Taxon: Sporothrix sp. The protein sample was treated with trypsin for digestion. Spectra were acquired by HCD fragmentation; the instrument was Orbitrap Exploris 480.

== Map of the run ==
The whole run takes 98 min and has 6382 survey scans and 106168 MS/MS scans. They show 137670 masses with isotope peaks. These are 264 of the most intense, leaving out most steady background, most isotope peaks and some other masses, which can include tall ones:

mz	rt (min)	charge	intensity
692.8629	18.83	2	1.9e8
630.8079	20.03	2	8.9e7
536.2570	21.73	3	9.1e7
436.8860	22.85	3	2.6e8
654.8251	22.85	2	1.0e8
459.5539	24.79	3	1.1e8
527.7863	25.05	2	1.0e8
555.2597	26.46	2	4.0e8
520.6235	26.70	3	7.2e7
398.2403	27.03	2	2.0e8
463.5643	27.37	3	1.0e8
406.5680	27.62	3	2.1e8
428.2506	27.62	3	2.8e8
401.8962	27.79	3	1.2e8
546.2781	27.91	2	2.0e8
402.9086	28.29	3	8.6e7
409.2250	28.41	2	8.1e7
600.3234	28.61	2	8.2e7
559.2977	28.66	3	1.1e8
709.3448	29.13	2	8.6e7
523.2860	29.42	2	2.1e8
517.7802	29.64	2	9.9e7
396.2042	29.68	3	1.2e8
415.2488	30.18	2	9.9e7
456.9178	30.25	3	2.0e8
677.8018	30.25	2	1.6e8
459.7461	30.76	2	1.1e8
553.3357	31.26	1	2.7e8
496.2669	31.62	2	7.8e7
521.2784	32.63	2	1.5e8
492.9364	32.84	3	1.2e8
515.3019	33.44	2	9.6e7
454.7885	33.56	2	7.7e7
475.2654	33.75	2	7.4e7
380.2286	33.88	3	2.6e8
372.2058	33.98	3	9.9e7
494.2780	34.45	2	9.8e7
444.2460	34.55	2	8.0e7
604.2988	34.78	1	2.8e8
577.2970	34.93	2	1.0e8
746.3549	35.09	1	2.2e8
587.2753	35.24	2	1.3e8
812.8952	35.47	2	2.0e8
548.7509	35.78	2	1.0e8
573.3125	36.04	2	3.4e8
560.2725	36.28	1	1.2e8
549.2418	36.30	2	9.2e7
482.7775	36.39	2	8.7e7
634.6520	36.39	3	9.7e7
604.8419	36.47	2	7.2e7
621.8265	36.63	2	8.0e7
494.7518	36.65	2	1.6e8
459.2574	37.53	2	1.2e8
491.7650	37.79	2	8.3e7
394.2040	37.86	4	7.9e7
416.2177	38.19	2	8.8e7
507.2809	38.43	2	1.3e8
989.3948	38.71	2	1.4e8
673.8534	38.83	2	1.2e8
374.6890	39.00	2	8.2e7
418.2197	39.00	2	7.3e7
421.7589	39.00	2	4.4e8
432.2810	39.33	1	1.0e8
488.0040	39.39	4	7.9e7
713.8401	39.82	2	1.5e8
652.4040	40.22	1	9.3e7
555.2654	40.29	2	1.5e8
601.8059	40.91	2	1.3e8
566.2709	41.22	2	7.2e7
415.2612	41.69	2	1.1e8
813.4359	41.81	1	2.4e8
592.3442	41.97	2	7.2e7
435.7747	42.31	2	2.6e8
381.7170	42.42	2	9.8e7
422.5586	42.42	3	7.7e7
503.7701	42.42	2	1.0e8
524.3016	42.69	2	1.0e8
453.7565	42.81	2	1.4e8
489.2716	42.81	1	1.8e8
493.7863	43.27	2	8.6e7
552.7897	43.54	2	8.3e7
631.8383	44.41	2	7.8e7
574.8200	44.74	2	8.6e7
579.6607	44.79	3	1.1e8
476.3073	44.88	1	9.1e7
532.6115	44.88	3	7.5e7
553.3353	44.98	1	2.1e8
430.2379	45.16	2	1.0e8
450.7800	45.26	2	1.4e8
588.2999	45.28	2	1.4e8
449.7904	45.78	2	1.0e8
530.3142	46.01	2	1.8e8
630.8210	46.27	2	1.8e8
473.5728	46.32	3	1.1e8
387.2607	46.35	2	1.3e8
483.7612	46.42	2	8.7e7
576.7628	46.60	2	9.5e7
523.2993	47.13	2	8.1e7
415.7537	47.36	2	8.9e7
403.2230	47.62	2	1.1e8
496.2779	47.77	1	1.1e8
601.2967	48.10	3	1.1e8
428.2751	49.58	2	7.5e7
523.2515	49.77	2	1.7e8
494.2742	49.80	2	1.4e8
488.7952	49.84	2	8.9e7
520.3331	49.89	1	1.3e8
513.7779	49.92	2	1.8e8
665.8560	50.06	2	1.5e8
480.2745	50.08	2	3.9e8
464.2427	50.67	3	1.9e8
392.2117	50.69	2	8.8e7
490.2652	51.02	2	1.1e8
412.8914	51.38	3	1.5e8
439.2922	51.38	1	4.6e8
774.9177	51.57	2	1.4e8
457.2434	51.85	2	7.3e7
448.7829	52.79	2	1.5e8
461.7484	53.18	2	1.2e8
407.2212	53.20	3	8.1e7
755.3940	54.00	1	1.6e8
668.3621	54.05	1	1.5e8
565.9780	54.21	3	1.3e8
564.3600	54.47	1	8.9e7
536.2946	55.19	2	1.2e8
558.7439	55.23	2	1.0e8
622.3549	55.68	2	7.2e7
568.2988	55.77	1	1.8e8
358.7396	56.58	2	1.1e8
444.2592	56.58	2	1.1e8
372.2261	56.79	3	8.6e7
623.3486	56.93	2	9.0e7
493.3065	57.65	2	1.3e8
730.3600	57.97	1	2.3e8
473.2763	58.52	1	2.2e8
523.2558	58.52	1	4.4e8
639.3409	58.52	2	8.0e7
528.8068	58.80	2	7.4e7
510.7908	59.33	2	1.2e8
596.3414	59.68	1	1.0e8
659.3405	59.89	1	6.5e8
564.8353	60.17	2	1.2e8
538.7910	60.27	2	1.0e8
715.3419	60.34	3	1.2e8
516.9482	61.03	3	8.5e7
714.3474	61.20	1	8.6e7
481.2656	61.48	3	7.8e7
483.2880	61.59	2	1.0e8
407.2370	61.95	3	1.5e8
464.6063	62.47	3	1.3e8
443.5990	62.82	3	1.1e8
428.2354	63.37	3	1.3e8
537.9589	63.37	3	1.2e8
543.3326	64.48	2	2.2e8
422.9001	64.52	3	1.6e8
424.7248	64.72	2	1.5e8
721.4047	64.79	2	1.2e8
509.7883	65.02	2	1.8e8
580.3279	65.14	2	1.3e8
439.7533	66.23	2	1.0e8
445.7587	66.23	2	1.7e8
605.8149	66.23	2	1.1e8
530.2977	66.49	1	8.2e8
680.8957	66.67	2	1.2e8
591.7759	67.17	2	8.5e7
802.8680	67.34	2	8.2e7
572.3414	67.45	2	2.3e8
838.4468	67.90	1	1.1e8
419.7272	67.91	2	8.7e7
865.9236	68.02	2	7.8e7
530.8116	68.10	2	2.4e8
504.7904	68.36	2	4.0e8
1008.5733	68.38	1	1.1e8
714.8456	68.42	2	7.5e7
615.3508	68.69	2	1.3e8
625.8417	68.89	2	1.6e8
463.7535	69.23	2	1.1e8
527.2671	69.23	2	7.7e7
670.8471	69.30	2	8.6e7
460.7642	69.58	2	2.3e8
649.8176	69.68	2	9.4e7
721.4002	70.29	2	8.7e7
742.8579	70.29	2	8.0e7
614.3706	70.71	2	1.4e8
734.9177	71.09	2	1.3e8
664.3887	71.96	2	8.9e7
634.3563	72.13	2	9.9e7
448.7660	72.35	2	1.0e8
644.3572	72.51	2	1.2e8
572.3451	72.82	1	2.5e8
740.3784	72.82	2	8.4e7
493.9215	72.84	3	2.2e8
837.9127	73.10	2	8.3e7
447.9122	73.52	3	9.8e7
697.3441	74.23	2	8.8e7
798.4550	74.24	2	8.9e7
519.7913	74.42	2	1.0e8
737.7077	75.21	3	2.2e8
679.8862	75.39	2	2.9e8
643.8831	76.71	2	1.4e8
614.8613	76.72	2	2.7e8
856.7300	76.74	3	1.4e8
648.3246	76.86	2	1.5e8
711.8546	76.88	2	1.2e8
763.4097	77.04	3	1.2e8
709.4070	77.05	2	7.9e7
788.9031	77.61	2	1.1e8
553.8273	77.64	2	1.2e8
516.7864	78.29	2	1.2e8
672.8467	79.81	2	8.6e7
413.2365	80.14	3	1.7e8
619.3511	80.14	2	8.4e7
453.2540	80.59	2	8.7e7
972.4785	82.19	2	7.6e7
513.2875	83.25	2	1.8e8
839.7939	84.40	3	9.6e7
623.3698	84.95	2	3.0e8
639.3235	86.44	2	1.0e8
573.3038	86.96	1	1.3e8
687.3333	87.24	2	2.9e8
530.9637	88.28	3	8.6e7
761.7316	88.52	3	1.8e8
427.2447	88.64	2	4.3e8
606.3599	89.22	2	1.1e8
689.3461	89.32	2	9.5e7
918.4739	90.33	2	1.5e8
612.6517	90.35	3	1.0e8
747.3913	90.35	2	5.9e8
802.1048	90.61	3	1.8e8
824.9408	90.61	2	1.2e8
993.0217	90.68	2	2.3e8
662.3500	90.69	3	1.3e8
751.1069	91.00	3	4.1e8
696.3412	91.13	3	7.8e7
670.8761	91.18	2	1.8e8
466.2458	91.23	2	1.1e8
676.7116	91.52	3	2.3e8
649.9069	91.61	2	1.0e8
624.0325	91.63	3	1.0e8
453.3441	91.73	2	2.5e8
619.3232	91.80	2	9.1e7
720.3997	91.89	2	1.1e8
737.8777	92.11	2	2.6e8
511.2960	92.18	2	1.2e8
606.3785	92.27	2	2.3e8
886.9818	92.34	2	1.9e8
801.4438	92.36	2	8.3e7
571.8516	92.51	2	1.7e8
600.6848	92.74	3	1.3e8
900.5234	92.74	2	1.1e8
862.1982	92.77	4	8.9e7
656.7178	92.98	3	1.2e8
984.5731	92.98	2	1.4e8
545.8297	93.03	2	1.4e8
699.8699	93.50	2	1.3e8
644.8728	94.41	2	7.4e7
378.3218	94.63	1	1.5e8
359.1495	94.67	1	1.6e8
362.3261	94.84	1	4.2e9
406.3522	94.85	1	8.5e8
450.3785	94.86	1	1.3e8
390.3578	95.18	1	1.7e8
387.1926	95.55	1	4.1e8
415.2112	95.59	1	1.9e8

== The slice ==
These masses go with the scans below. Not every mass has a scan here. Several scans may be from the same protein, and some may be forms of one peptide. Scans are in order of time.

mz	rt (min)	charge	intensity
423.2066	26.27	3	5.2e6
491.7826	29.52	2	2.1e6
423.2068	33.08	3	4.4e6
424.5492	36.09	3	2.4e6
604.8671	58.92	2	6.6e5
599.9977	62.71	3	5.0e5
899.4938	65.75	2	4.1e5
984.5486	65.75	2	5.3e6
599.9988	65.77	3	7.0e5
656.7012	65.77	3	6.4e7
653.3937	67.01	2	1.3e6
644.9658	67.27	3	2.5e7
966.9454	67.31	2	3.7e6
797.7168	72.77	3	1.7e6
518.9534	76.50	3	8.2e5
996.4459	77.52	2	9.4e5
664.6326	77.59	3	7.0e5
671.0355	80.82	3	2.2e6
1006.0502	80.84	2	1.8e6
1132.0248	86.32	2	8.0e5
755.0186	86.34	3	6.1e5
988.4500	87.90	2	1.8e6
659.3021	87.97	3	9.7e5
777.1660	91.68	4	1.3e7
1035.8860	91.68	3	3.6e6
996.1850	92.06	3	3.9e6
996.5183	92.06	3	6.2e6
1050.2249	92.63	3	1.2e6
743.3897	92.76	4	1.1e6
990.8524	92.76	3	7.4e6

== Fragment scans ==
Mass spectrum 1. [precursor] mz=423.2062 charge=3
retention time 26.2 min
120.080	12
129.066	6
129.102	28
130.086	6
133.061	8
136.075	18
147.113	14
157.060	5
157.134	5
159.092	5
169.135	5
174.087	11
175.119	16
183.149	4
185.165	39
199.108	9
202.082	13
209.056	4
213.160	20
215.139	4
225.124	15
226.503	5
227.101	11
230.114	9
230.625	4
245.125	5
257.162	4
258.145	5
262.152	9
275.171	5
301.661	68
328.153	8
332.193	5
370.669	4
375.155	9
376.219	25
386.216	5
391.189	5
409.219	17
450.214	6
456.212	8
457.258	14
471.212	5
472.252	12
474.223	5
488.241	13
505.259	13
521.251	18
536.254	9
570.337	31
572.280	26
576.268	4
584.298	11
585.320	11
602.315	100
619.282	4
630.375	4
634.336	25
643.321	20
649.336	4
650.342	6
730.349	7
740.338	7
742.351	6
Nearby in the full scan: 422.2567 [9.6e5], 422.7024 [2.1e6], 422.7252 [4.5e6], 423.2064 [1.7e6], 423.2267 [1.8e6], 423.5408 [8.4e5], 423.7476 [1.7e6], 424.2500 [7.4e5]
Putative peptide: [+43.0058]-HHGIMIGM[+15.9949]GQK (confidence 0.40)
Protein: Actin (ACT1, A0ABP0DX76, Sporothrix epigloea), if the peptide is right
Peak annotations:
y1-H2O: 129.102
y1-NH3: 130.086
y1: 147.113
y2-H2O: 257.162
y2-NH3: 258.145
y2: 275.171
y3: 332.193
b3: 375.155
y5-CH4SO: 472.252
b4: 488.241
y5: 536.254
b5: 619.282
y6: 649.336

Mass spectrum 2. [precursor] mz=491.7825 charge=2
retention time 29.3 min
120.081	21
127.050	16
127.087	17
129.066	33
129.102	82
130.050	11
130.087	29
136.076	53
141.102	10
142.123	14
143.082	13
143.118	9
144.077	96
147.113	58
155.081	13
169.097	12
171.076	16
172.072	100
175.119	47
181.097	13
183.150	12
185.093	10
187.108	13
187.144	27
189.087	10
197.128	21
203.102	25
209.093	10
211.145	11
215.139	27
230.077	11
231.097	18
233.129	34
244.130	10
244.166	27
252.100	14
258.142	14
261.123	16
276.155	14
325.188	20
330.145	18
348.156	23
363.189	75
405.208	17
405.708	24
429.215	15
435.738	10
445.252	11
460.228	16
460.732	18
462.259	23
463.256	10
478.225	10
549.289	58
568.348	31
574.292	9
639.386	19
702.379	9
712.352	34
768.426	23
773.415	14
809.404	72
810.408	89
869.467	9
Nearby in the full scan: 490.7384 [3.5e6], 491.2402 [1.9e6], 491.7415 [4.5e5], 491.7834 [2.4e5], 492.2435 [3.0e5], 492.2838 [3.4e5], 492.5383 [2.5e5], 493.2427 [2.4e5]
Putative peptide: LTEAPINPK (confidence 0.99)
Protein: Actin (ACT1, A0ABP0DX76, Sporothrix epigloea)
Peak annotations:
y1-H2O: 129.102
y1-NH3: 130.087
y1: 147.113
a2: 187.144
b2-H2O: 197.128
b2: 215.139
y2: 244.166
y5: 568.348
y6: 639.386
y7: 768.426
y8: 869.467

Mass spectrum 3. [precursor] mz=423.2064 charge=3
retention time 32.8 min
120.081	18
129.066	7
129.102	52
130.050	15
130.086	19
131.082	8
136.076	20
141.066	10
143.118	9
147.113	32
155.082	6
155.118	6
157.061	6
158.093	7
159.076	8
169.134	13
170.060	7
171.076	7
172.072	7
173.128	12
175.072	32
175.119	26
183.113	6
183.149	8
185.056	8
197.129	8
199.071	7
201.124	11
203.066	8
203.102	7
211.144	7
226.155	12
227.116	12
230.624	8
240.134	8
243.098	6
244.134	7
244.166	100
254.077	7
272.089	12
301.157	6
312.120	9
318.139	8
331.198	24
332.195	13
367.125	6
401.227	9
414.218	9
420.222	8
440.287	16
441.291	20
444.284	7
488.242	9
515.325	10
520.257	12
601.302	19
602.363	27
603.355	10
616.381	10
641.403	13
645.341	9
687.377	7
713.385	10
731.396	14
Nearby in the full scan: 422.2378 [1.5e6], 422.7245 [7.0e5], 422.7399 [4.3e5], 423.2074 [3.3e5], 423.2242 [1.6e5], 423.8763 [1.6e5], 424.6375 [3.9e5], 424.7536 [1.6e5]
Putative peptide: [+43.0058]-HHGIM[+15.9949]IGMGQK (confidence 0.30)
Protein: Actin (ACT1, A0ABP0DX76, Sporothrix epigloea), if the peptide is right
Peak annotations:
y1-H2O: 129.102
y1-NH3: 130.086
y1: 147.113
b5++: 318.139
y3: 332.195
b4: 488.242
y5: 520.257

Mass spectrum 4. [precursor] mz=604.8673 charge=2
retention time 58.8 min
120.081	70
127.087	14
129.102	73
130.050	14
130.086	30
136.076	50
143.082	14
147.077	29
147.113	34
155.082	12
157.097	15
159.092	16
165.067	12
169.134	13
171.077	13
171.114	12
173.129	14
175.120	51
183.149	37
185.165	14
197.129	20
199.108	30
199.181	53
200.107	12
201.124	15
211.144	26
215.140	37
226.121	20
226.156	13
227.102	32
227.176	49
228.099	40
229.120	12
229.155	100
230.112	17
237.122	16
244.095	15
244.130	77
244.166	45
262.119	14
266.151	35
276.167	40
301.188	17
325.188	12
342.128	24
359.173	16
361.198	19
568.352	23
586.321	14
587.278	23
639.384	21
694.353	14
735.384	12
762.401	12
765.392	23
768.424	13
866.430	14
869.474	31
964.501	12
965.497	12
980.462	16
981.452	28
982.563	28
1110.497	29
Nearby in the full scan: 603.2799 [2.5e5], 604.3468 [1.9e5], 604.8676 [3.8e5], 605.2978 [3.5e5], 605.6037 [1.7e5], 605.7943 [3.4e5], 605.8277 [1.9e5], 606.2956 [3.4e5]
Relative to scan 2, this peptide measures about 226.17 Da heavier. Shared peaks include that scan's y1, y2, y5, y6, y7 and y8.
Putative peptide: ILLTEAPINPK (confidence 0.99)
Protein: Actin (ACT1, A0ABP0DX76, Sporothrix epigloea)
Peak annotations:
y1-H2O: 129.102
y1-NH3: 130.086
y1: 147.113
a2: 199.181
y2-H2O: 226.156
b2: 227.176
y2: 244.166
y5-NH3++: 276.167
int. PIN: 325.188
y5: 568.352
y6: 639.384
y7: 768.424
y8: 869.474
y9: 982.563

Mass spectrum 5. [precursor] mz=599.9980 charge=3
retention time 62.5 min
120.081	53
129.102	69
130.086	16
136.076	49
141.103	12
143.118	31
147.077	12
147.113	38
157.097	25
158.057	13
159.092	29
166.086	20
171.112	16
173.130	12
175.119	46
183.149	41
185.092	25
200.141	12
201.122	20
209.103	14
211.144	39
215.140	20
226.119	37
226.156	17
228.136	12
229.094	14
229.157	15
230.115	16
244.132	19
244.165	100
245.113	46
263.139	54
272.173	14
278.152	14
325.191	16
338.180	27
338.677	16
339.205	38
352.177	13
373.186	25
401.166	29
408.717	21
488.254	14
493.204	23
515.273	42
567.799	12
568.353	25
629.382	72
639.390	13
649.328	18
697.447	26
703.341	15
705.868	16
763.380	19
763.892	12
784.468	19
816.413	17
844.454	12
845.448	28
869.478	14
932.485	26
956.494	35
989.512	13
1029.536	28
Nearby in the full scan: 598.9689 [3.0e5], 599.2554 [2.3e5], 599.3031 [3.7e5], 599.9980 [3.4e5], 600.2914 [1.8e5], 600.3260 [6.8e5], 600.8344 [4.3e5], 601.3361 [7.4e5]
Against scan 4, the neutral mass is about 589.25 Da heavier. Recurring here: that scan's y1, y2, y5, y6 and y8. Moved by the same mass: that scan's b2 to 816.413 (b7 here).
Putative peptide: PEEHPILLTEAPINPK (confidence 0.99)
Protein: Actin (ACT1, A0ABP0DX76, Sporothrix epigloea)
Peak annotations:
y1-H2O: 129.102
y1-NH3: 130.086
y1: 147.113
y2-H2O: 226.156
y2: 244.165
b6++: 352.177
b7++: 408.717
b4: 493.204
y5: 568.353
y6: 639.390
b6: 703.341
b7: 816.413
y8: 869.478

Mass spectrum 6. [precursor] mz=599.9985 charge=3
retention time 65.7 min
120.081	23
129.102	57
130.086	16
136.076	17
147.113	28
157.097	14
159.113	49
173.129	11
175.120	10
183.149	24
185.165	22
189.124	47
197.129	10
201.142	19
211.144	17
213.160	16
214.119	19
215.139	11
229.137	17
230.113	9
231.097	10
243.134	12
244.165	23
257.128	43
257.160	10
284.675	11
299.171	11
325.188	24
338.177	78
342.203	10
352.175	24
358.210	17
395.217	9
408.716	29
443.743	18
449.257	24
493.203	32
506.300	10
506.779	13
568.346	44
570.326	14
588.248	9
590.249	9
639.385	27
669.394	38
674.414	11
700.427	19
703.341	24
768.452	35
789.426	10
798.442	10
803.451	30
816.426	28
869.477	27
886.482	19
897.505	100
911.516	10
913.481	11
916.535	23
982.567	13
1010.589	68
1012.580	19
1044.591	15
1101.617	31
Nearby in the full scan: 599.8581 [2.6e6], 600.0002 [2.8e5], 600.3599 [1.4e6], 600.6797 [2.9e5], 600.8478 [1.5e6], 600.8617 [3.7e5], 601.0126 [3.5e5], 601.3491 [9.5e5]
The same precursor as scan 5, but 3 min later. The peaks in common include scan 5's b6++, b7, b7++, y1, y2, y5, y6 and y8.
Putative peptide: PEEHPILLTEAPINPK (confidence 0.99)
Protein: Actin (ACT1, A0ABP0DX76, Sporothrix epigloea)
Peak annotations:
y1-H2O: 129.102
y1-NH3: 130.086
y1: 147.113
y2: 244.165
y5++: 284.675
int. PIN: 325.188
b6++: 352.175
y3: 358.210
b7++: 408.716
b4: 493.203
b9-H2O++: 506.779
y5: 568.346
b5: 590.249
y6: 639.385
b6: 703.341
b7: 816.426
y8: 869.477
b8-H2O: 911.516
y9: 982.567

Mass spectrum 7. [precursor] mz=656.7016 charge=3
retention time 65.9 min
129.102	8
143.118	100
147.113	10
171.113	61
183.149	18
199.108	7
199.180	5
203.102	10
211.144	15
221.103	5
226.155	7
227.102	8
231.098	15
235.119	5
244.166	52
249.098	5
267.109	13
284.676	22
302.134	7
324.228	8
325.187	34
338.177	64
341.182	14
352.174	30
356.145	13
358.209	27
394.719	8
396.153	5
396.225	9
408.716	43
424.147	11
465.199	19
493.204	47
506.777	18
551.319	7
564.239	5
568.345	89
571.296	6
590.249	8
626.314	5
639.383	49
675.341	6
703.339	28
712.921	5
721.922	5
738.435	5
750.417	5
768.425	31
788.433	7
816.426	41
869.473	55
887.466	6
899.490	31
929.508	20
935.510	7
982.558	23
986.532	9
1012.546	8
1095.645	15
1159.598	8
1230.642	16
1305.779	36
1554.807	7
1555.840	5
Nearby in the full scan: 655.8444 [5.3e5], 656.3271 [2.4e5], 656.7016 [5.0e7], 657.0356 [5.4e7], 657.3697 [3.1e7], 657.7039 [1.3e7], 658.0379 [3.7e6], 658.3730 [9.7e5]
Relative to scan 6, this peptide measures about 170.11 Da heavier. The two peak together, so the shorter may have broken off the longer in the ion source. Shared peaks include that scan's y1, y2, y3, y5, y5++, y6, y8 and y9. Moved by the same mass: scan 6's b7 to 986.532 (b9 here).
Putative peptide: VAPEEHPILLTEAPINPK (confidence 0.99)
Protein: Actin (ACT1, A0ABP0DX76, Sporothrix epigloea)
Peak annotations:
y1-H2O: 129.102
a2: 143.118
y1: 147.113
b2: 171.113
int. PI-CO: 183.149
int. PE-CO: 199.108
int. TE-CO: 203.102
int. PI: 211.144
y2-H2O: 226.155
int. PE: 227.102
int. TE: 231.098
int. HP: 235.119
y2: 244.166
int. EH-H2O: 249.098
int. EH: 267.109
y5++: 284.676
int. TEA: 302.134
int. PIL: 324.228
int. PIN: 325.187
y3-NH3: 341.182
int. PEE: 356.145
y3: 358.209
int. EEH: 396.153
int. APIN: 396.225
int. PEEH: 493.204
y5-NH3: 551.319
y5: 568.345
y6: 639.383
int. PEEHPI: 703.339
y13-H2O++: 712.921
y13++: 721.922
y7-H2O: 750.417
y7: 768.425
y8: 869.473
y16++: 899.490
y9: 982.558
b9: 986.532
y10: 1095.645
y12: 1305.779

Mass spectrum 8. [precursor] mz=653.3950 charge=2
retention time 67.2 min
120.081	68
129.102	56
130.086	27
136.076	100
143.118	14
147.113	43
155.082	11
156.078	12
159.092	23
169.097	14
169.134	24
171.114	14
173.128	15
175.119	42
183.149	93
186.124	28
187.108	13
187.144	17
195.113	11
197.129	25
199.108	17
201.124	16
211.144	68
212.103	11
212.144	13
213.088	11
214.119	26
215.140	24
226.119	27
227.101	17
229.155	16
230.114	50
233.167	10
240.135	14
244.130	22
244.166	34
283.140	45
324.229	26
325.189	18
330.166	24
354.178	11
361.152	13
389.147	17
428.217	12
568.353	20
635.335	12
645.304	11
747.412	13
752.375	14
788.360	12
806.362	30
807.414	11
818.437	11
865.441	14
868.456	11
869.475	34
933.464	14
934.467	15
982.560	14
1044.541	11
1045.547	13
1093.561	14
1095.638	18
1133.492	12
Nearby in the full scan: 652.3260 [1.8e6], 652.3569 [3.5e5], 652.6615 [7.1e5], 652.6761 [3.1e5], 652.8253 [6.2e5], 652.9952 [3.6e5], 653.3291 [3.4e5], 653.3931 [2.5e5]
Compared with scan 4, this peptide measures about 97.06 Da heavier. Recurring here: scan 4's y1, y2, y8 and y9. Shifted by that mass: that scan's b2 to 324.229 (b3 here).
Putative peptide: PILLTEAPINPK (confidence 0.99)
Protein: Actin (ACT1, A0ABP0DX76, Sporothrix epigloea)
Peak annotations:
y1-H2O: 129.102
y1-NH3: 130.086
y1: 147.113
a2: 183.149
b2: 211.144
y2: 244.166
b3: 324.229
int. PIN: 325.189
y8: 869.475
y9: 982.560
y10: 1095.638

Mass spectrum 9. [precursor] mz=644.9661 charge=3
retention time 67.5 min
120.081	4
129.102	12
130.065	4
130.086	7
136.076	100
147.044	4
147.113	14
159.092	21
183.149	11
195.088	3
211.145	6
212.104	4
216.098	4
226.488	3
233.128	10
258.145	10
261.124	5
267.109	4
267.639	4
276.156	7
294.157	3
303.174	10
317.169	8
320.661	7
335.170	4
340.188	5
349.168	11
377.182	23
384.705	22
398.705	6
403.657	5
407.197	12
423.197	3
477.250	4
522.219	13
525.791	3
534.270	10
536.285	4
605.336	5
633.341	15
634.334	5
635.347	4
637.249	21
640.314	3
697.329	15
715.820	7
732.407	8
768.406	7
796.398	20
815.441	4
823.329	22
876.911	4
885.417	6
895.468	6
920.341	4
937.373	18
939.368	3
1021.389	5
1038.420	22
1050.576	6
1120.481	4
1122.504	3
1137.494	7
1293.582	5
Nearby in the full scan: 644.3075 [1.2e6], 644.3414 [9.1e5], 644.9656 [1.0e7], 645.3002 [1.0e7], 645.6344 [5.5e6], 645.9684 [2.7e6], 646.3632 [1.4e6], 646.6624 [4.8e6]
Putative peptide: YPIEHGVVTNWDDMEK (confidence 0.99)
Protein: Actin (ACT1, A0ABP0DX76, Sporothrix epigloea)
Peak annotations:
y1-H2O: 129.102
y1-NH3: 130.086
Y immonium: 136.076
y1: 147.113
W immonium: 159.092
int. PI-CO: 183.149
int. HG: 195.088
int. PI: 211.145
int. TN: 216.098
a2: 233.128
y2-H2O: 258.145
b2: 261.124
int. EH: 267.109
y2: 276.156
int. HGV: 294.157
b5++: 320.661
int. PIE: 340.188
b6++: 349.168
b7++: 398.705
y6-NH3++: 403.657
y3: 407.197
int. EHGV: 423.197
int. PIEH: 477.250
y4: 522.219
int. PIEHG: 534.270
int. PIEHGV: 633.341
y5: 637.249
b5: 640.314
b6: 697.329
y12++: 715.820
a7: 768.406
b7: 796.398
y6: 823.329
y15-NH3++: 876.911
y15++: 885.417
b8: 895.468
y7-NH3: 920.341
y7: 937.373
y8-NH3: 1021.389
y8: 1038.420
y9: 1137.494
y11: 1293.582

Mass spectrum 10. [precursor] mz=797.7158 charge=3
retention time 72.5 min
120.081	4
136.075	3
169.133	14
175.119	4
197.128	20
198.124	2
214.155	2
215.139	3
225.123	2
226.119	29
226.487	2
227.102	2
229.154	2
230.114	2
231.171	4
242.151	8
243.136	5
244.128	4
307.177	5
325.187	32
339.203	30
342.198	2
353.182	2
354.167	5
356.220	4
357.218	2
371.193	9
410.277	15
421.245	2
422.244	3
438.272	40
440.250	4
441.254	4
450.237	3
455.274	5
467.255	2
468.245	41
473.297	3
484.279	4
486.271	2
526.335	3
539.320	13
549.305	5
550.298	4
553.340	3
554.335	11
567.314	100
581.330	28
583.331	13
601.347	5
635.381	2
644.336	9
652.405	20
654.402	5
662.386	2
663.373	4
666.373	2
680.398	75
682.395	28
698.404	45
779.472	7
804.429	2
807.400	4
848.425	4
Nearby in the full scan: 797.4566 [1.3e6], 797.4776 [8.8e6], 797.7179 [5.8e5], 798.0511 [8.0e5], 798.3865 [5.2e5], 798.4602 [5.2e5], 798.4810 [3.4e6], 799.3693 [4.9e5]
Putative peptide: unassigned

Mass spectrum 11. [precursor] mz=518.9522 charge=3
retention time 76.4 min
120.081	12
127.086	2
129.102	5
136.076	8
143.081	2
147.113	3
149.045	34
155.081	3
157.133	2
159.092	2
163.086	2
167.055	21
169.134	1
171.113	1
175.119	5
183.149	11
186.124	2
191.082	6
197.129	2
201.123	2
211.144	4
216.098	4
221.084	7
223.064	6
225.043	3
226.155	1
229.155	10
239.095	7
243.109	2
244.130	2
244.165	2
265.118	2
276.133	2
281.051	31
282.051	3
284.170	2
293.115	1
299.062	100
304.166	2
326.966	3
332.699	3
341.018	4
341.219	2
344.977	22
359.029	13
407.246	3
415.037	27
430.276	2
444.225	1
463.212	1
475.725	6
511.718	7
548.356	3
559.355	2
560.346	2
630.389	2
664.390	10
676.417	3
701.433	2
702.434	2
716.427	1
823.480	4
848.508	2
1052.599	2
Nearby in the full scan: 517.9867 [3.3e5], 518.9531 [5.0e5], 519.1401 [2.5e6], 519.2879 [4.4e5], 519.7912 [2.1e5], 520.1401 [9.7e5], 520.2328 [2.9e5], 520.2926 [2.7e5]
Putative peptide: PIYEGFALPHAIAR (confidence 0.80)
Protein: Actin (ACT1, A0ABP0DX76, Sporothrix epigloea), if the peptide is right
Peak annotations:
F immonium: 120.081
Y immonium: 136.076
y1: 175.119
a2: 183.149
b2: 211.144
y5++: 284.170
y6++: 332.699
y4: 430.276
y6: 664.390
y8: 848.508
y10: 1052.599

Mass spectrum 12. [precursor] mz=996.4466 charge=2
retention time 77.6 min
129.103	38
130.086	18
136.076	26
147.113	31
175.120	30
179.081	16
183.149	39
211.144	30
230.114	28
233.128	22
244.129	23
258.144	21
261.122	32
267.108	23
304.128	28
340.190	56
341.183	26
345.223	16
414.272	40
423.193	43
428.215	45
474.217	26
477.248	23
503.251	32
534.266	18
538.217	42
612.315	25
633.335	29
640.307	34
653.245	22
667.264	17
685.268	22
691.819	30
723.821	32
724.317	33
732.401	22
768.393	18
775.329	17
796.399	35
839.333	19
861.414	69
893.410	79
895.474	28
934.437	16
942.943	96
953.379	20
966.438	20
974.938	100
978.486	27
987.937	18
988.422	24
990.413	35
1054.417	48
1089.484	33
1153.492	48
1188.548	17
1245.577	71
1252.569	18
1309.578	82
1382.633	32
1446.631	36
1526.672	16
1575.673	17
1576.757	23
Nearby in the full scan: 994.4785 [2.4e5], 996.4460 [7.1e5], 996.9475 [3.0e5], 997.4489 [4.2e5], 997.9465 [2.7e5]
Putative peptide: [+43.0058]-YPIEHGVVTNWDDM[+15.9949]EK (confidence 0.85)
Protein: Actin (ACT1, A0ABP0DX76, Sporothrix epigloea)
Peak annotations:
y1-H2O: 129.103
y1-NH3: 130.086
Y immonium: 136.076
y1: 147.113
a1: 179.081
y2-H2O: 258.144
b2: 304.128
int. PIE: 340.190
y3: 423.193
y4-CH4SO: 474.217
int. PIEH: 477.248
int. PIEHG: 534.266
y4: 538.217
int. PIEHGV: 633.335
y5: 653.245
y12-CH4SO++: 691.819
y12++: 723.821
y12++ 13C: 724.317
y6-CH4SO: 775.329
y6: 839.333
y15-CH4SO++: 861.414
y15++: 893.410
y7: 953.379
precursor-NH3++: 987.937
y8-CH4SO: 990.413
y8: 1054.417
y9-CH4SO: 1089.484
y9: 1153.492
y10-CH4SO: 1188.548
y11-CH4SO: 1245.577
y10: 1252.569
y11: 1309.578
y12-CH4SO: 1382.633
y12: 1446.631
y13: 1575.673

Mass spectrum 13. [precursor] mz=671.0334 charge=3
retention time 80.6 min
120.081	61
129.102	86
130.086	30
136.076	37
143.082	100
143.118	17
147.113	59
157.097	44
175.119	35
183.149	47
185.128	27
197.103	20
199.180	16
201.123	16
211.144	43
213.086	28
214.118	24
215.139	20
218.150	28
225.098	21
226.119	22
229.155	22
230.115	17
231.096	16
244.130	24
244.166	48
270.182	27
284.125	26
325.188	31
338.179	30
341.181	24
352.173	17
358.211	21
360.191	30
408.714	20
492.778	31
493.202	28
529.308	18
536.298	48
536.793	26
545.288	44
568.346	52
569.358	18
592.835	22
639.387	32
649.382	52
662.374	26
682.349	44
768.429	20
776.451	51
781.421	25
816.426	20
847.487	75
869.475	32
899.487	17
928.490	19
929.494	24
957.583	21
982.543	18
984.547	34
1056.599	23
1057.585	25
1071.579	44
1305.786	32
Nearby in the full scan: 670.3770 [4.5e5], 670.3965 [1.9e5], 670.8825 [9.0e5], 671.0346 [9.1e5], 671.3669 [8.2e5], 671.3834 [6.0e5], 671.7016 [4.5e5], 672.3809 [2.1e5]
Relative to scan 7, this peptide measures about 43.00 Da heavier. Recurring here: that scan's y3, y5, y6, y7, y8, y9, y12 and y16++.
Putative peptide: [+43.0058]-VAPEEHPILLTEAPINPK (confidence 0.90)
Protein: Actin (ACT1, A0ABP0DX76, Sporothrix epigloea)
Peak annotations:
y1-H2O: 129.102
y1-NH3: 130.086
b1: 143.082
y1: 147.113
b2: 214.118
y2: 244.166
int. PIN: 325.188
y3-NH3: 341.181
y3: 358.211
int. PEEH: 493.202
y5: 568.346
y6: 639.387
y7: 768.429
y8: 869.475
y16++: 899.487
y9: 982.543
y12: 1305.786

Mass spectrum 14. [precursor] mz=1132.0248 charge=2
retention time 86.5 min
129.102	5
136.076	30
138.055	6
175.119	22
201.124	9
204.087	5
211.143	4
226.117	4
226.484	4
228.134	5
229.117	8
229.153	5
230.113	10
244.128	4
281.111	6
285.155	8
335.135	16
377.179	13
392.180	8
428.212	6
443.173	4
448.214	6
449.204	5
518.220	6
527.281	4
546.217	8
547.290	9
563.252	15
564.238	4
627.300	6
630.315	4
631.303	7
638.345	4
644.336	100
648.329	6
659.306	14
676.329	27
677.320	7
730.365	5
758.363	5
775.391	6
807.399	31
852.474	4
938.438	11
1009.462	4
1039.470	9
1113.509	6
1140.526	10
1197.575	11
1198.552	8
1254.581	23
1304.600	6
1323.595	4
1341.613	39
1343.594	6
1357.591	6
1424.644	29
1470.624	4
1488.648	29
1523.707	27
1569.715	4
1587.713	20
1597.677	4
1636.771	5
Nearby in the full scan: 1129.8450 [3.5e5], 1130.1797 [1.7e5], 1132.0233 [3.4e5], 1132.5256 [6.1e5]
Putative peptide: DLYGNIVM[+15.9949]SGGTTMYPGLSDR (confidence 0.99)
Protein: Actin (ACT1, A0ABP0DX76, Sporothrix epigloea)
Peak annotations:
Y immonium: 136.076
y1: 175.119
a2: 201.124
int. NI: 228.134
b2: 229.117
int. GNI: 285.155
int. YGN: 335.135
y3: 377.179
b3: 392.180
b4: 449.204
b5-NH3: 546.217
y5: 547.290
b5: 563.252
y6-NH3: 627.300
y6: 644.336
b6-NH3: 659.306
b6: 676.329
b7-NH3: 758.363
b7: 775.391
y7: 807.399
y8: 938.438
b9: 1009.462
y9: 1039.470
y10: 1140.526
y11: 1197.575
y12: 1254.581
y13-H2O: 1323.595
y13: 1341.613
y14-CH4SO: 1424.644
y14-H2O: 1470.624
y14: 1488.648
y15-CH4SO: 1523.707
y15-H2O: 1569.715
y15: 1587.713

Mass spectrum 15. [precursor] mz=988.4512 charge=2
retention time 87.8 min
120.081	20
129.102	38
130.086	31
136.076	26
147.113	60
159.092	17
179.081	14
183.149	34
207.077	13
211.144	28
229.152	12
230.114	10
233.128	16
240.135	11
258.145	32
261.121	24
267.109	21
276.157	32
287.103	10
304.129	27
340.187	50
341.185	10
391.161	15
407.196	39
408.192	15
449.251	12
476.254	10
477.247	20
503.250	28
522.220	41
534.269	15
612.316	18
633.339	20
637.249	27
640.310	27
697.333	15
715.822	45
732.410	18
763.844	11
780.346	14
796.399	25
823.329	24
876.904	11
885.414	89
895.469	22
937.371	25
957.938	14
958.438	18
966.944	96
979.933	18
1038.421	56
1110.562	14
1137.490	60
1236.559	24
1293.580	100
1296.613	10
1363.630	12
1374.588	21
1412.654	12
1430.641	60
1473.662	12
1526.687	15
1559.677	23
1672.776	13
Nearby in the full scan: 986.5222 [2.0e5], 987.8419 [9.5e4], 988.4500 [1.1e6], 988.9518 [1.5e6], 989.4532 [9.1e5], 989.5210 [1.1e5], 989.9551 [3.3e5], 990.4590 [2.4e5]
Relative to scan 12, the neutral mass is about 15.99 Da lighter. Shared peaks include scan 12's b2 and y1. Shifted by that mass: scan 12's y3 to 407.196, y4 to 522.220, y5 to 637.249, y6 to 823.329, y7 to 937.371.
Putative peptide: [+43.0058]-YPIEHGVVTNWDDMEK (confidence 0.85)
Protein: Actin (ACT1, A0ABP0DX76, Sporothrix epigloea)
Peak annotations:
y1-H2O: 129.102
y1-NH3: 130.086
Y immonium: 136.076
y1: 147.113
W immonium: 159.092
a1: 179.081
int. PI-CO: 183.149
b1: 207.077
int. PI: 211.144
y2-H2O: 258.145
int. EH: 267.109
y2: 276.157
b2: 304.129
int. PIE: 340.187
y3: 407.196
int. PIEH: 477.247
y4: 522.220
int. PIEHG: 534.269
int. PIEHGV: 633.339
y5: 637.249
y12++: 715.822
y13++: 780.346
y6: 823.329
y15-NH3++: 876.904
y15++: 885.414
y7: 937.371
precursor-NH3++: 979.933
y8: 1038.421
y9: 1137.490
y10: 1236.559
y11: 1293.580
y12: 1430.641
y13: 1559.677
y14: 1672.776

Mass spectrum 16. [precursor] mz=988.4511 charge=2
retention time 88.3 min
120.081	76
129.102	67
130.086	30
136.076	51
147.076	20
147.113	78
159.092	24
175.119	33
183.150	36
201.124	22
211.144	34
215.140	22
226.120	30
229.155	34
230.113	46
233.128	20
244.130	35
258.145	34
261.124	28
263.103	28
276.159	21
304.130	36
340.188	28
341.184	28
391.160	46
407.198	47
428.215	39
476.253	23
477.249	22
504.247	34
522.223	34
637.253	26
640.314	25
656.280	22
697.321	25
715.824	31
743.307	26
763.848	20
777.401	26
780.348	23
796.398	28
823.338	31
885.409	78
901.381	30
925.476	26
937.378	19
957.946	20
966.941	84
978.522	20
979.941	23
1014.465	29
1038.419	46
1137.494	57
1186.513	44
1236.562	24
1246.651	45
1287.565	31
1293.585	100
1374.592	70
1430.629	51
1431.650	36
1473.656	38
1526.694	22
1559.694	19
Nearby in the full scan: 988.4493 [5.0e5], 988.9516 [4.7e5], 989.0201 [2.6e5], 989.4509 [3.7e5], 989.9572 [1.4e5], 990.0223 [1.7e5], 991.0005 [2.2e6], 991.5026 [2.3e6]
The same precursor as scan 15. Recurring here: that scan's y9, y10, y11, y12, y12++, y13, y13++ and y15++.
Putative peptide: [+43.0058]-YPIEHGVVTNWDDMEK (confidence 0.85)
Protein: Actin (ACT1, A0ABP0DX76, Sporothrix epigloea)
Peak annotations:
y1-H2O: 129.102
y1-NH3: 130.086
Y immonium: 136.076
y1: 147.113
W immonium: 159.092
y2-H2O: 258.145
y2: 276.159
b2: 304.130
int. PIE: 340.188
y3: 407.198
int. PIEH: 477.249
y4: 522.223
y5: 637.253
y12++: 715.824
y13++: 780.348
y6: 823.338
y15++: 885.409
y7: 937.378
precursor-NH3++: 979.941
y8: 1038.419
y9: 1137.494
y10: 1236.562
y11: 1293.585
y12: 1430.629
y13: 1559.694

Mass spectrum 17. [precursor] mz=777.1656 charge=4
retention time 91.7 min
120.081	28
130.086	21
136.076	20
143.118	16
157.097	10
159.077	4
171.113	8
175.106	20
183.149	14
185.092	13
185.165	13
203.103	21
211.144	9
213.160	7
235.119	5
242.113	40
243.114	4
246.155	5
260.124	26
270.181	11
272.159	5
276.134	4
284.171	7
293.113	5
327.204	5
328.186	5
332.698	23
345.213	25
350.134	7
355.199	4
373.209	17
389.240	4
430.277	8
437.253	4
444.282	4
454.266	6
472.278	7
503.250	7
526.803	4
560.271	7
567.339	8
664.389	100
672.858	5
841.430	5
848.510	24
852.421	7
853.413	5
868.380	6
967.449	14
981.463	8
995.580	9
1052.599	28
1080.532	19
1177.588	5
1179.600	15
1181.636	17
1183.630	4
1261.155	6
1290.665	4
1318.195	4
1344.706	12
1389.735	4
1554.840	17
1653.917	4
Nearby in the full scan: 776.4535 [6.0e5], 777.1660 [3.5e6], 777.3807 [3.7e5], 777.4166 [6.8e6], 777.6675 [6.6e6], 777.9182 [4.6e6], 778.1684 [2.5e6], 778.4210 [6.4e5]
Putative peptide: TTGIVLDSGDGVTHVVPIYEGFALPHAIAR (confidence 0.99)
Protein: Actin (ACT1, A0ABP0DX76, Sporothrix epigloea)
Peak annotations:
F immonium: 120.081
Y immonium: 136.076
int. GI-CO: 143.118
int. GV: 157.097
int. TG: 159.077
int. GI: 171.113
a2: 175.106
int. PI-CO: 183.149
b2-H2O: 185.092
int. IV-CO: 185.165
b2: 203.103
int. PI: 211.144
int. IV: 213.160
int. PH: 235.119
b3-H2O: 242.113
y2: 246.155
b3: 260.124
int. GIV: 270.181
int. TGI: 272.159
int. GFA: 276.134
y5++: 284.171
int. YE: 293.113
int. VLD: 328.186
y6++: 332.698
a4: 345.213
int. YEG: 350.134
b4-H2O: 355.199
b4: 373.209
y7++: 389.240
y4: 430.277
int. VTHV: 437.253
a5: 444.282
b5-H2O: 454.266
b5: 472.278
int. PIYE: 503.250
y10++: 526.803
int. PIYEG: 560.271
y5: 567.339
y6: 664.389
y12++: 672.858
y8: 848.510
y9: 995.580
y10: 1052.599
y11: 1181.636
y24++: 1261.155
y12: 1344.706
y14: 1554.840
y15: 1653.917

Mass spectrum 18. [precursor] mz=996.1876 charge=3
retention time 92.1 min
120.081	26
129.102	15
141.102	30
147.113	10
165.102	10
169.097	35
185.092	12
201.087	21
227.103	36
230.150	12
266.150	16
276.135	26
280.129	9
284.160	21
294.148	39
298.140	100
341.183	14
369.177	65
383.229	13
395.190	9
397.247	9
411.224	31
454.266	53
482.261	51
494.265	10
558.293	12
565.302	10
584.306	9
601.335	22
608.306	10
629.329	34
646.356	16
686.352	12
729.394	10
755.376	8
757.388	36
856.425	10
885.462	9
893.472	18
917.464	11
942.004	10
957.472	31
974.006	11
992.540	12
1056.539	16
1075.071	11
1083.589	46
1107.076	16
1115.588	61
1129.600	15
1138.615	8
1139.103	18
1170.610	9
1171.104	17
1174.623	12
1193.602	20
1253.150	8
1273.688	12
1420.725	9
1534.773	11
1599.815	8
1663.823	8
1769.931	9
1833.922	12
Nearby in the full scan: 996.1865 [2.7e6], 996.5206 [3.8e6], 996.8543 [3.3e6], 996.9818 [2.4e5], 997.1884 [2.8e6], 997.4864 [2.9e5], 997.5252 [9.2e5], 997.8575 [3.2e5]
Putative peptide: APEALFQPSVLGLENGGIHVTTFNSIM[+15.9949]K (confidence 0.99)
Protein: Actin (ACT1, A0ABP0DX76, Sporothrix epigloea)
Peak annotations:
F immonium: 120.081
y1-H2O: 129.102
a2: 141.102
y1: 147.113
b2: 169.097
int. PS: 185.092
int. EA: 201.087
int. PE: 227.103
y2-CH4SO: 230.150
int. PSV-H2O: 266.150
int. FQ: 276.135
b3-H2O: 280.129
int. PSV: 284.160
y2: 294.148
b3: 298.140
a4: 341.183
b4: 369.177
int. PSVL: 397.247
int. PEAL: 411.224
a5: 454.266
b5: 482.261
y4: 494.265
int. PEALF: 558.293
a6: 601.335
y5: 608.306
b6: 629.329
int. PEALFQ: 686.352
a7: 729.394
y6: 755.376
b7: 757.388
y7: 856.425
y17-CH4SO++: 885.462
y8-CH4SO: 893.472
y17++: 917.464
y18-CH4SO++: 942.004
y8: 957.472
y18++: 974.006
y9-CH4SO: 992.540
y9: 1056.539
y21-CH4SO++: 1083.589
y21-NH3++: 1107.076
y21++: 1115.588
y10-CH4SO: 1129.600
y22-H2O++: 1170.610
y22-NH3++: 1171.104
y10: 1193.602
y23++: 1253.150
y13: 1420.725
y14: 1534.773
y15-CH4SO: 1599.815
y15: 1663.823
y17: 1833.922

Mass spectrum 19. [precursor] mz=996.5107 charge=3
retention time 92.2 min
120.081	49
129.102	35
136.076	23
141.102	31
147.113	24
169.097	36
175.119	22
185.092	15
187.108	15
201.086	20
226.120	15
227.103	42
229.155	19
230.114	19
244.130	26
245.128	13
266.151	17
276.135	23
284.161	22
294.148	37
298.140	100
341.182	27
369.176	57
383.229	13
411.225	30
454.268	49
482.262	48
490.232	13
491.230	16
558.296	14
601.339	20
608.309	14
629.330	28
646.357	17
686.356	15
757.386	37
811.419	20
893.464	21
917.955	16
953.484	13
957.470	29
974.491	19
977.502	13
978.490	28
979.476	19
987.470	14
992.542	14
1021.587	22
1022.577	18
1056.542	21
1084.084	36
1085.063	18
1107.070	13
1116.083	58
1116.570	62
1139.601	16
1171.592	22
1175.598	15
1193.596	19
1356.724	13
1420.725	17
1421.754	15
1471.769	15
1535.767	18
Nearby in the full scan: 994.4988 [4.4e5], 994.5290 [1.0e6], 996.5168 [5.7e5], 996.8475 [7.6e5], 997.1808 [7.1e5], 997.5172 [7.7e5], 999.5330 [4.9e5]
Against scan 18, the neutral mass is about 0.97 Da heavier. The peaks in common include that scan's b7, y1, y2, y5, y8, y9, y10 and y13. Moved by the same mass, divided by the ion's charge: scan 18's y14 to 1535.767, y17++ to 917.955, y18++ to 974.491, y21++ to 1116.083.
Putative peptide: APEALFQPSVLGLEN[+0.9840]GGIHVTTFNSIM[+15.9949]K (confidence 0.98)
Protein: Actin (ACT1, A0ABP0DX76, Sporothrix epigloea)
Peak annotations:
F immonium: 120.081
y1-H2O: 129.102
a2: 141.102
y1: 147.113
b2: 169.097
int. PS: 185.092
int. SV: 187.108
int. EA: 201.086
int. QP: 226.120
int. PE: 227.103
int. PSV-H2O: 266.151
int. FQ: 276.135
int. PSV: 284.161
y2: 294.148
b3: 298.140
a4: 341.182
b4: 369.176
int. PEAL: 411.225
a5: 454.268
b5: 482.262
int. PEALF: 558.296
a6: 601.339
y5: 608.309
b6: 629.330
int. PEALFQ: 686.356
b7: 757.386
y17++: 917.955
y8: 957.470
y18++: 974.491
y9-CH4SO: 992.542
y9: 1056.542
y21-H2O++: 1107.070
y21++: 1116.083
y22-NH3++: 1171.592
y10-H2O: 1175.598
y10: 1193.596
y13-CH4SO: 1356.724
y13: 1420.725
y14: 1535.767

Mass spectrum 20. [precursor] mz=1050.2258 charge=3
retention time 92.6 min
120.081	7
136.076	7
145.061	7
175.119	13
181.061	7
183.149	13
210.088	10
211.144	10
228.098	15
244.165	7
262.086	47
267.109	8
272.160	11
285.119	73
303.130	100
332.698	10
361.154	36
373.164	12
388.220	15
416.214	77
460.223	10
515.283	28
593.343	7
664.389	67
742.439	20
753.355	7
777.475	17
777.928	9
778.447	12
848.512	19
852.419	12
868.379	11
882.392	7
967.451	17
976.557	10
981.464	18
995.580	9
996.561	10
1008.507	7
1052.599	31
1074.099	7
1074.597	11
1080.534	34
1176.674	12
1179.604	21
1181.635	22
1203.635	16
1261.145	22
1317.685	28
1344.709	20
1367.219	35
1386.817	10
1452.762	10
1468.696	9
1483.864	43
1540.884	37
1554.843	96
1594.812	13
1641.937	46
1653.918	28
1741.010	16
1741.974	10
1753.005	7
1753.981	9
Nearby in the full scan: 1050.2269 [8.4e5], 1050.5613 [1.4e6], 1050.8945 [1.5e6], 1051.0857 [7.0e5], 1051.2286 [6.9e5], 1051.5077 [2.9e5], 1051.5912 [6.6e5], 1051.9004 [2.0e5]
Compared with scan 17, this peptide measures about 43.02 Da heavier. Shared peaks include that scan's y8, y9, y10, y11, y12, y14, y15 and y24++.
Putative peptide: [+43.0058]-TTGIVLDSGDGVTHVVPIYEGFALPHAIAR (confidence 0.90)
Protein: Actin (ACT1, A0ABP0DX76, Sporothrix epigloea)
Peak annotations:
F immonium: 120.081
Y immonium: 136.076
b1: 145.061
y1: 175.119
int. PI-CO: 183.149
int. PI: 211.144
b2-H2O: 228.098
int. TGI: 272.160
b3-H2O: 285.119
b3: 303.130
y6++: 332.698
a4: 388.220
b4: 416.214
b5: 515.283
y6: 664.389
y7: 777.475
y14++: 777.928
y8: 848.512
y9: 995.580
y10: 1052.599
y20++: 1074.099
y20++ 13C: 1074.597
y11: 1181.635
y23++: 1203.635
y24++: 1261.145
y25++: 1317.685
y12: 1344.709
y26++: 1367.219
y14: 1554.843
b16: 1594.812
y15: 1653.918

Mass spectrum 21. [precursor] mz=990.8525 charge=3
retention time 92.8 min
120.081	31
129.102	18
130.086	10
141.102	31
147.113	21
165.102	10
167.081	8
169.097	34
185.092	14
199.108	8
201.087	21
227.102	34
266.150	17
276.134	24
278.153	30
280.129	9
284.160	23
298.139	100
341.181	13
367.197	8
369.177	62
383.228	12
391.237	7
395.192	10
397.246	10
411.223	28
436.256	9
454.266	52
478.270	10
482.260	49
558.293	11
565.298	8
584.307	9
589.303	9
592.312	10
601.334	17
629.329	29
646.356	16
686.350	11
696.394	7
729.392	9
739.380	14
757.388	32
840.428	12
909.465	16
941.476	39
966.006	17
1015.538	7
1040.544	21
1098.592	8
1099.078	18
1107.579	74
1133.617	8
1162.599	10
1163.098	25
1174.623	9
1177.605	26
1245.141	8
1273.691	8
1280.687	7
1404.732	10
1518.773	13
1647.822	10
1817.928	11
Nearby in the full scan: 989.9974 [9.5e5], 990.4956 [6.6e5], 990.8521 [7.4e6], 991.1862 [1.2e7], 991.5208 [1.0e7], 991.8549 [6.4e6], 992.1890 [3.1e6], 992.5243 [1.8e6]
Against scan 18, the neutral mass is about 16.01 Da lighter. The peaks in common include that scan's b2, b3, b4, b5, b6, b7 and y1. Moved by the same mass: that scan's y4 to 478.270, y5 to 592.312, y6 to 739.380, y7 to 840.428, y10 to 1177.605.
Putative peptide: APEALFQPSVLGLENGGIHVTTFNSIMK (confidence 0.99)
Protein: Actin (ACT1, A0ABP0DX76, Sporothrix epigloea)
Peak annotations:
F immonium: 120.081
y1-H2O: 129.102
y1-NH3: 130.086
a2: 141.102
y1: 147.113
int. PS-H2O: 167.081
b2: 169.097
int. PS: 185.092
int. PE-CO: 199.108
int. EA: 201.087
int. PE: 227.102
int. PSV-H2O: 266.150
int. FQ: 276.134
y2: 278.153
b3-H2O: 280.129
int. PSV: 284.160
b3: 298.139
a4: 341.181
b4: 369.177
y3: 391.237
int. PSVL: 397.246
int. PEAL: 411.223
a5: 454.266
y4: 478.270
b5: 482.260
int. PEALF: 558.293
y10++: 589.303
y5: 592.312
a6: 601.334
b6: 629.329
int. PEALFQ: 686.350
a7: 729.392
y6: 739.380
b7: 757.388
y7: 840.428
y17++: 909.465
b9: 941.476
b19++: 966.006
b20++: 1015.538
b10: 1040.544
y21-NH3++: 1099.078
y21++: 1107.579
y22-H2O++: 1162.599
y22-NH3++: 1163.098
y10: 1177.605
y23++: 1245.141
y13: 1404.732
y14: 1518.773
y15: 1647.822
y17: 1817.928

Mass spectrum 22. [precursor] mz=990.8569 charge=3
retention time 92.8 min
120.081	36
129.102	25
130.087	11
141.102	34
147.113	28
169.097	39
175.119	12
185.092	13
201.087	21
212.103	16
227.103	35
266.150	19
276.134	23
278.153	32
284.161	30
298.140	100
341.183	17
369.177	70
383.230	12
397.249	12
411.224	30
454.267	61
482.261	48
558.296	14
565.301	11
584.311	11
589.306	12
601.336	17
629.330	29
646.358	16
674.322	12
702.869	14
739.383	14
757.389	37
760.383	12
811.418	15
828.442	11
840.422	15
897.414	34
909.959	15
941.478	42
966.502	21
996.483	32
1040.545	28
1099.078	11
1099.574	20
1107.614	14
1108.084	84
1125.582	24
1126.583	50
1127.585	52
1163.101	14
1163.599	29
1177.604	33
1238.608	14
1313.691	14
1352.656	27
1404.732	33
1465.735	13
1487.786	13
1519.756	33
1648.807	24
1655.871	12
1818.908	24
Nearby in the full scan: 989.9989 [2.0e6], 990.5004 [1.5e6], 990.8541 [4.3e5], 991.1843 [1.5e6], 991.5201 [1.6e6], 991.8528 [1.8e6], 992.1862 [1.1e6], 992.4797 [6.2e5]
The same precursor as scan 21 and at about the same time. Recurring here: that scan's b10, y1, y2, y6, y7, y10, y10++ and y13.
Putative peptide: APEALFQPSVLGLENGGIHVTTFNSIMK (confidence 0.99)
Protein: Actin (ACT1, A0ABP0DX76, Sporothrix epigloea)
Peak annotations:
F immonium: 120.081
y1-H2O: 129.102
y1-NH3: 130.087
a2: 141.102
y1: 147.113
b2: 169.097
int. PS: 185.092
int. EA: 201.087
int. PE: 227.103
int. PSV-H2O: 266.150
int. FQ: 276.134
y2: 278.153
int. PSV: 284.161
b3: 298.140
a4: 341.183
b4: 369.177
int. PEAL: 411.224
a5: 454.267
b5: 482.261
int. PEALF: 558.296
y10++: 589.306
a6: 601.336
b6: 629.330
y13++: 702.869
y6: 739.383
b7: 757.389
y7: 840.422
b9: 941.478
b10: 1040.545
y21-NH3++: 1099.078
y21-NH3++ 13C: 1099.574
b22-NH3++: 1108.084
y22-NH3++: 1163.101
y22-NH3++ 13C: 1163.599
y10: 1177.604
y13: 1404.732

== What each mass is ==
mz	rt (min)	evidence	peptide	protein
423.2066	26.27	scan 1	[+43.0058]-HHGIMIGM[+15.9949]GQK (only a guess)	ACT1, if the peptide is right
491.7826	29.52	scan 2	LTEAPINPK	ACT1
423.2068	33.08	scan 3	[+43.0058]-HHGIM[+15.9949]IGMGQK (only a guess)	ACT1, if the peptide is right
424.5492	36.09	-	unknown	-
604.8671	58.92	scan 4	ILLTEAPINPK	ACT1
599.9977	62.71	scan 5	PEEHPILLTEAPINPK	ACT1
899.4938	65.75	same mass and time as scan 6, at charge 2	PEEHPILLTEAPINPK	ACT1
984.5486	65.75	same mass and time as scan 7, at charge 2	VAPEEHPILLTEAPINPK	ACT1
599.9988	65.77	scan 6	PEEHPILLTEAPINPK	ACT1
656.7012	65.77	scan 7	VAPEEHPILLTEAPINPK	ACT1
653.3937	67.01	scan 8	PILLTEAPINPK	ACT1
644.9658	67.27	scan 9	YPIEHGVVTNWDDMEK	ACT1
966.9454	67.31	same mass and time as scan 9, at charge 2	YPIEHGVVTNWDDMEK	ACT1
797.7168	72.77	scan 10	unknown	-
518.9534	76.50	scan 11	PIYEGFALPHAIAR (uncertain)	ACT1, if the peptide is right
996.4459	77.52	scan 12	[+43.0058]-YPIEHGVVTNWDDM[+15.9949]EK	ACT1
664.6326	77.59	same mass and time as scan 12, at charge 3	[+43.0058]-YPIEHGVVTNWDDM[+15.9949]EK	ACT1
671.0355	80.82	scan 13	[+43.0058]-VAPEEHPILLTEAPINPK	ACT1
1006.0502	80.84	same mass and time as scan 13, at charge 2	[+43.0058]-VAPEEHPILLTEAPINPK	ACT1
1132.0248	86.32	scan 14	DLYGNIVM[+15.9949]SGGTTMYPGLSDR	ACT1
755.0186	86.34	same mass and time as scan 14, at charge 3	DLYGNIVM[+15.9949]SGGTTMYPGLSDR	ACT1
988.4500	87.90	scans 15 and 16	[+43.0058]-YPIEHGVVTNWDDMEK	ACT1
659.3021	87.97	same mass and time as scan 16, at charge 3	[+43.0058]-YPIEHGVVTNWDDMEK	ACT1
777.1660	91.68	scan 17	TTGIVLDSGDGVTHVVPIYEGFALPHAIAR	ACT1
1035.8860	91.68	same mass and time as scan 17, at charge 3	TTGIVLDSGDGVTHVVPIYEGFALPHAIAR	ACT1
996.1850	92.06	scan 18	APEALFQPSVLGLENGGIHVTTFNSIM[+15.9949]K	ACT1
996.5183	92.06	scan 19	APEALFQPSVLGLEN[+0.9840]GGIHVTTFNSIM[+15.9949]K	ACT1
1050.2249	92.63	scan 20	[+43.0058]-TTGIVLDSGDGVTHVVPIYEGFALPHAIAR	ACT1
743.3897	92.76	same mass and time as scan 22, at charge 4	APEALFQPSVLGLENGGIHVTTFNSIMK	ACT1
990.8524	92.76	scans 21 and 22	APEALFQPSVLGLENGGIHVTTFNSIMK	ACT1

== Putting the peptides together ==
- Scans 2, 4, 5, 6, 7, 8, 9, 12, 13, 14, 15, 16, 17, 18, 19, 20, 21 and 22: 9 peptides of Actin (ACT1, A0ABP0DX76, Sporothrix epigloea). These scans cover residues 69-84, 96-113, 148-177, 257-284 and 292-312 of its 375 residues. Scans 1, 3 and 11 may belong here too.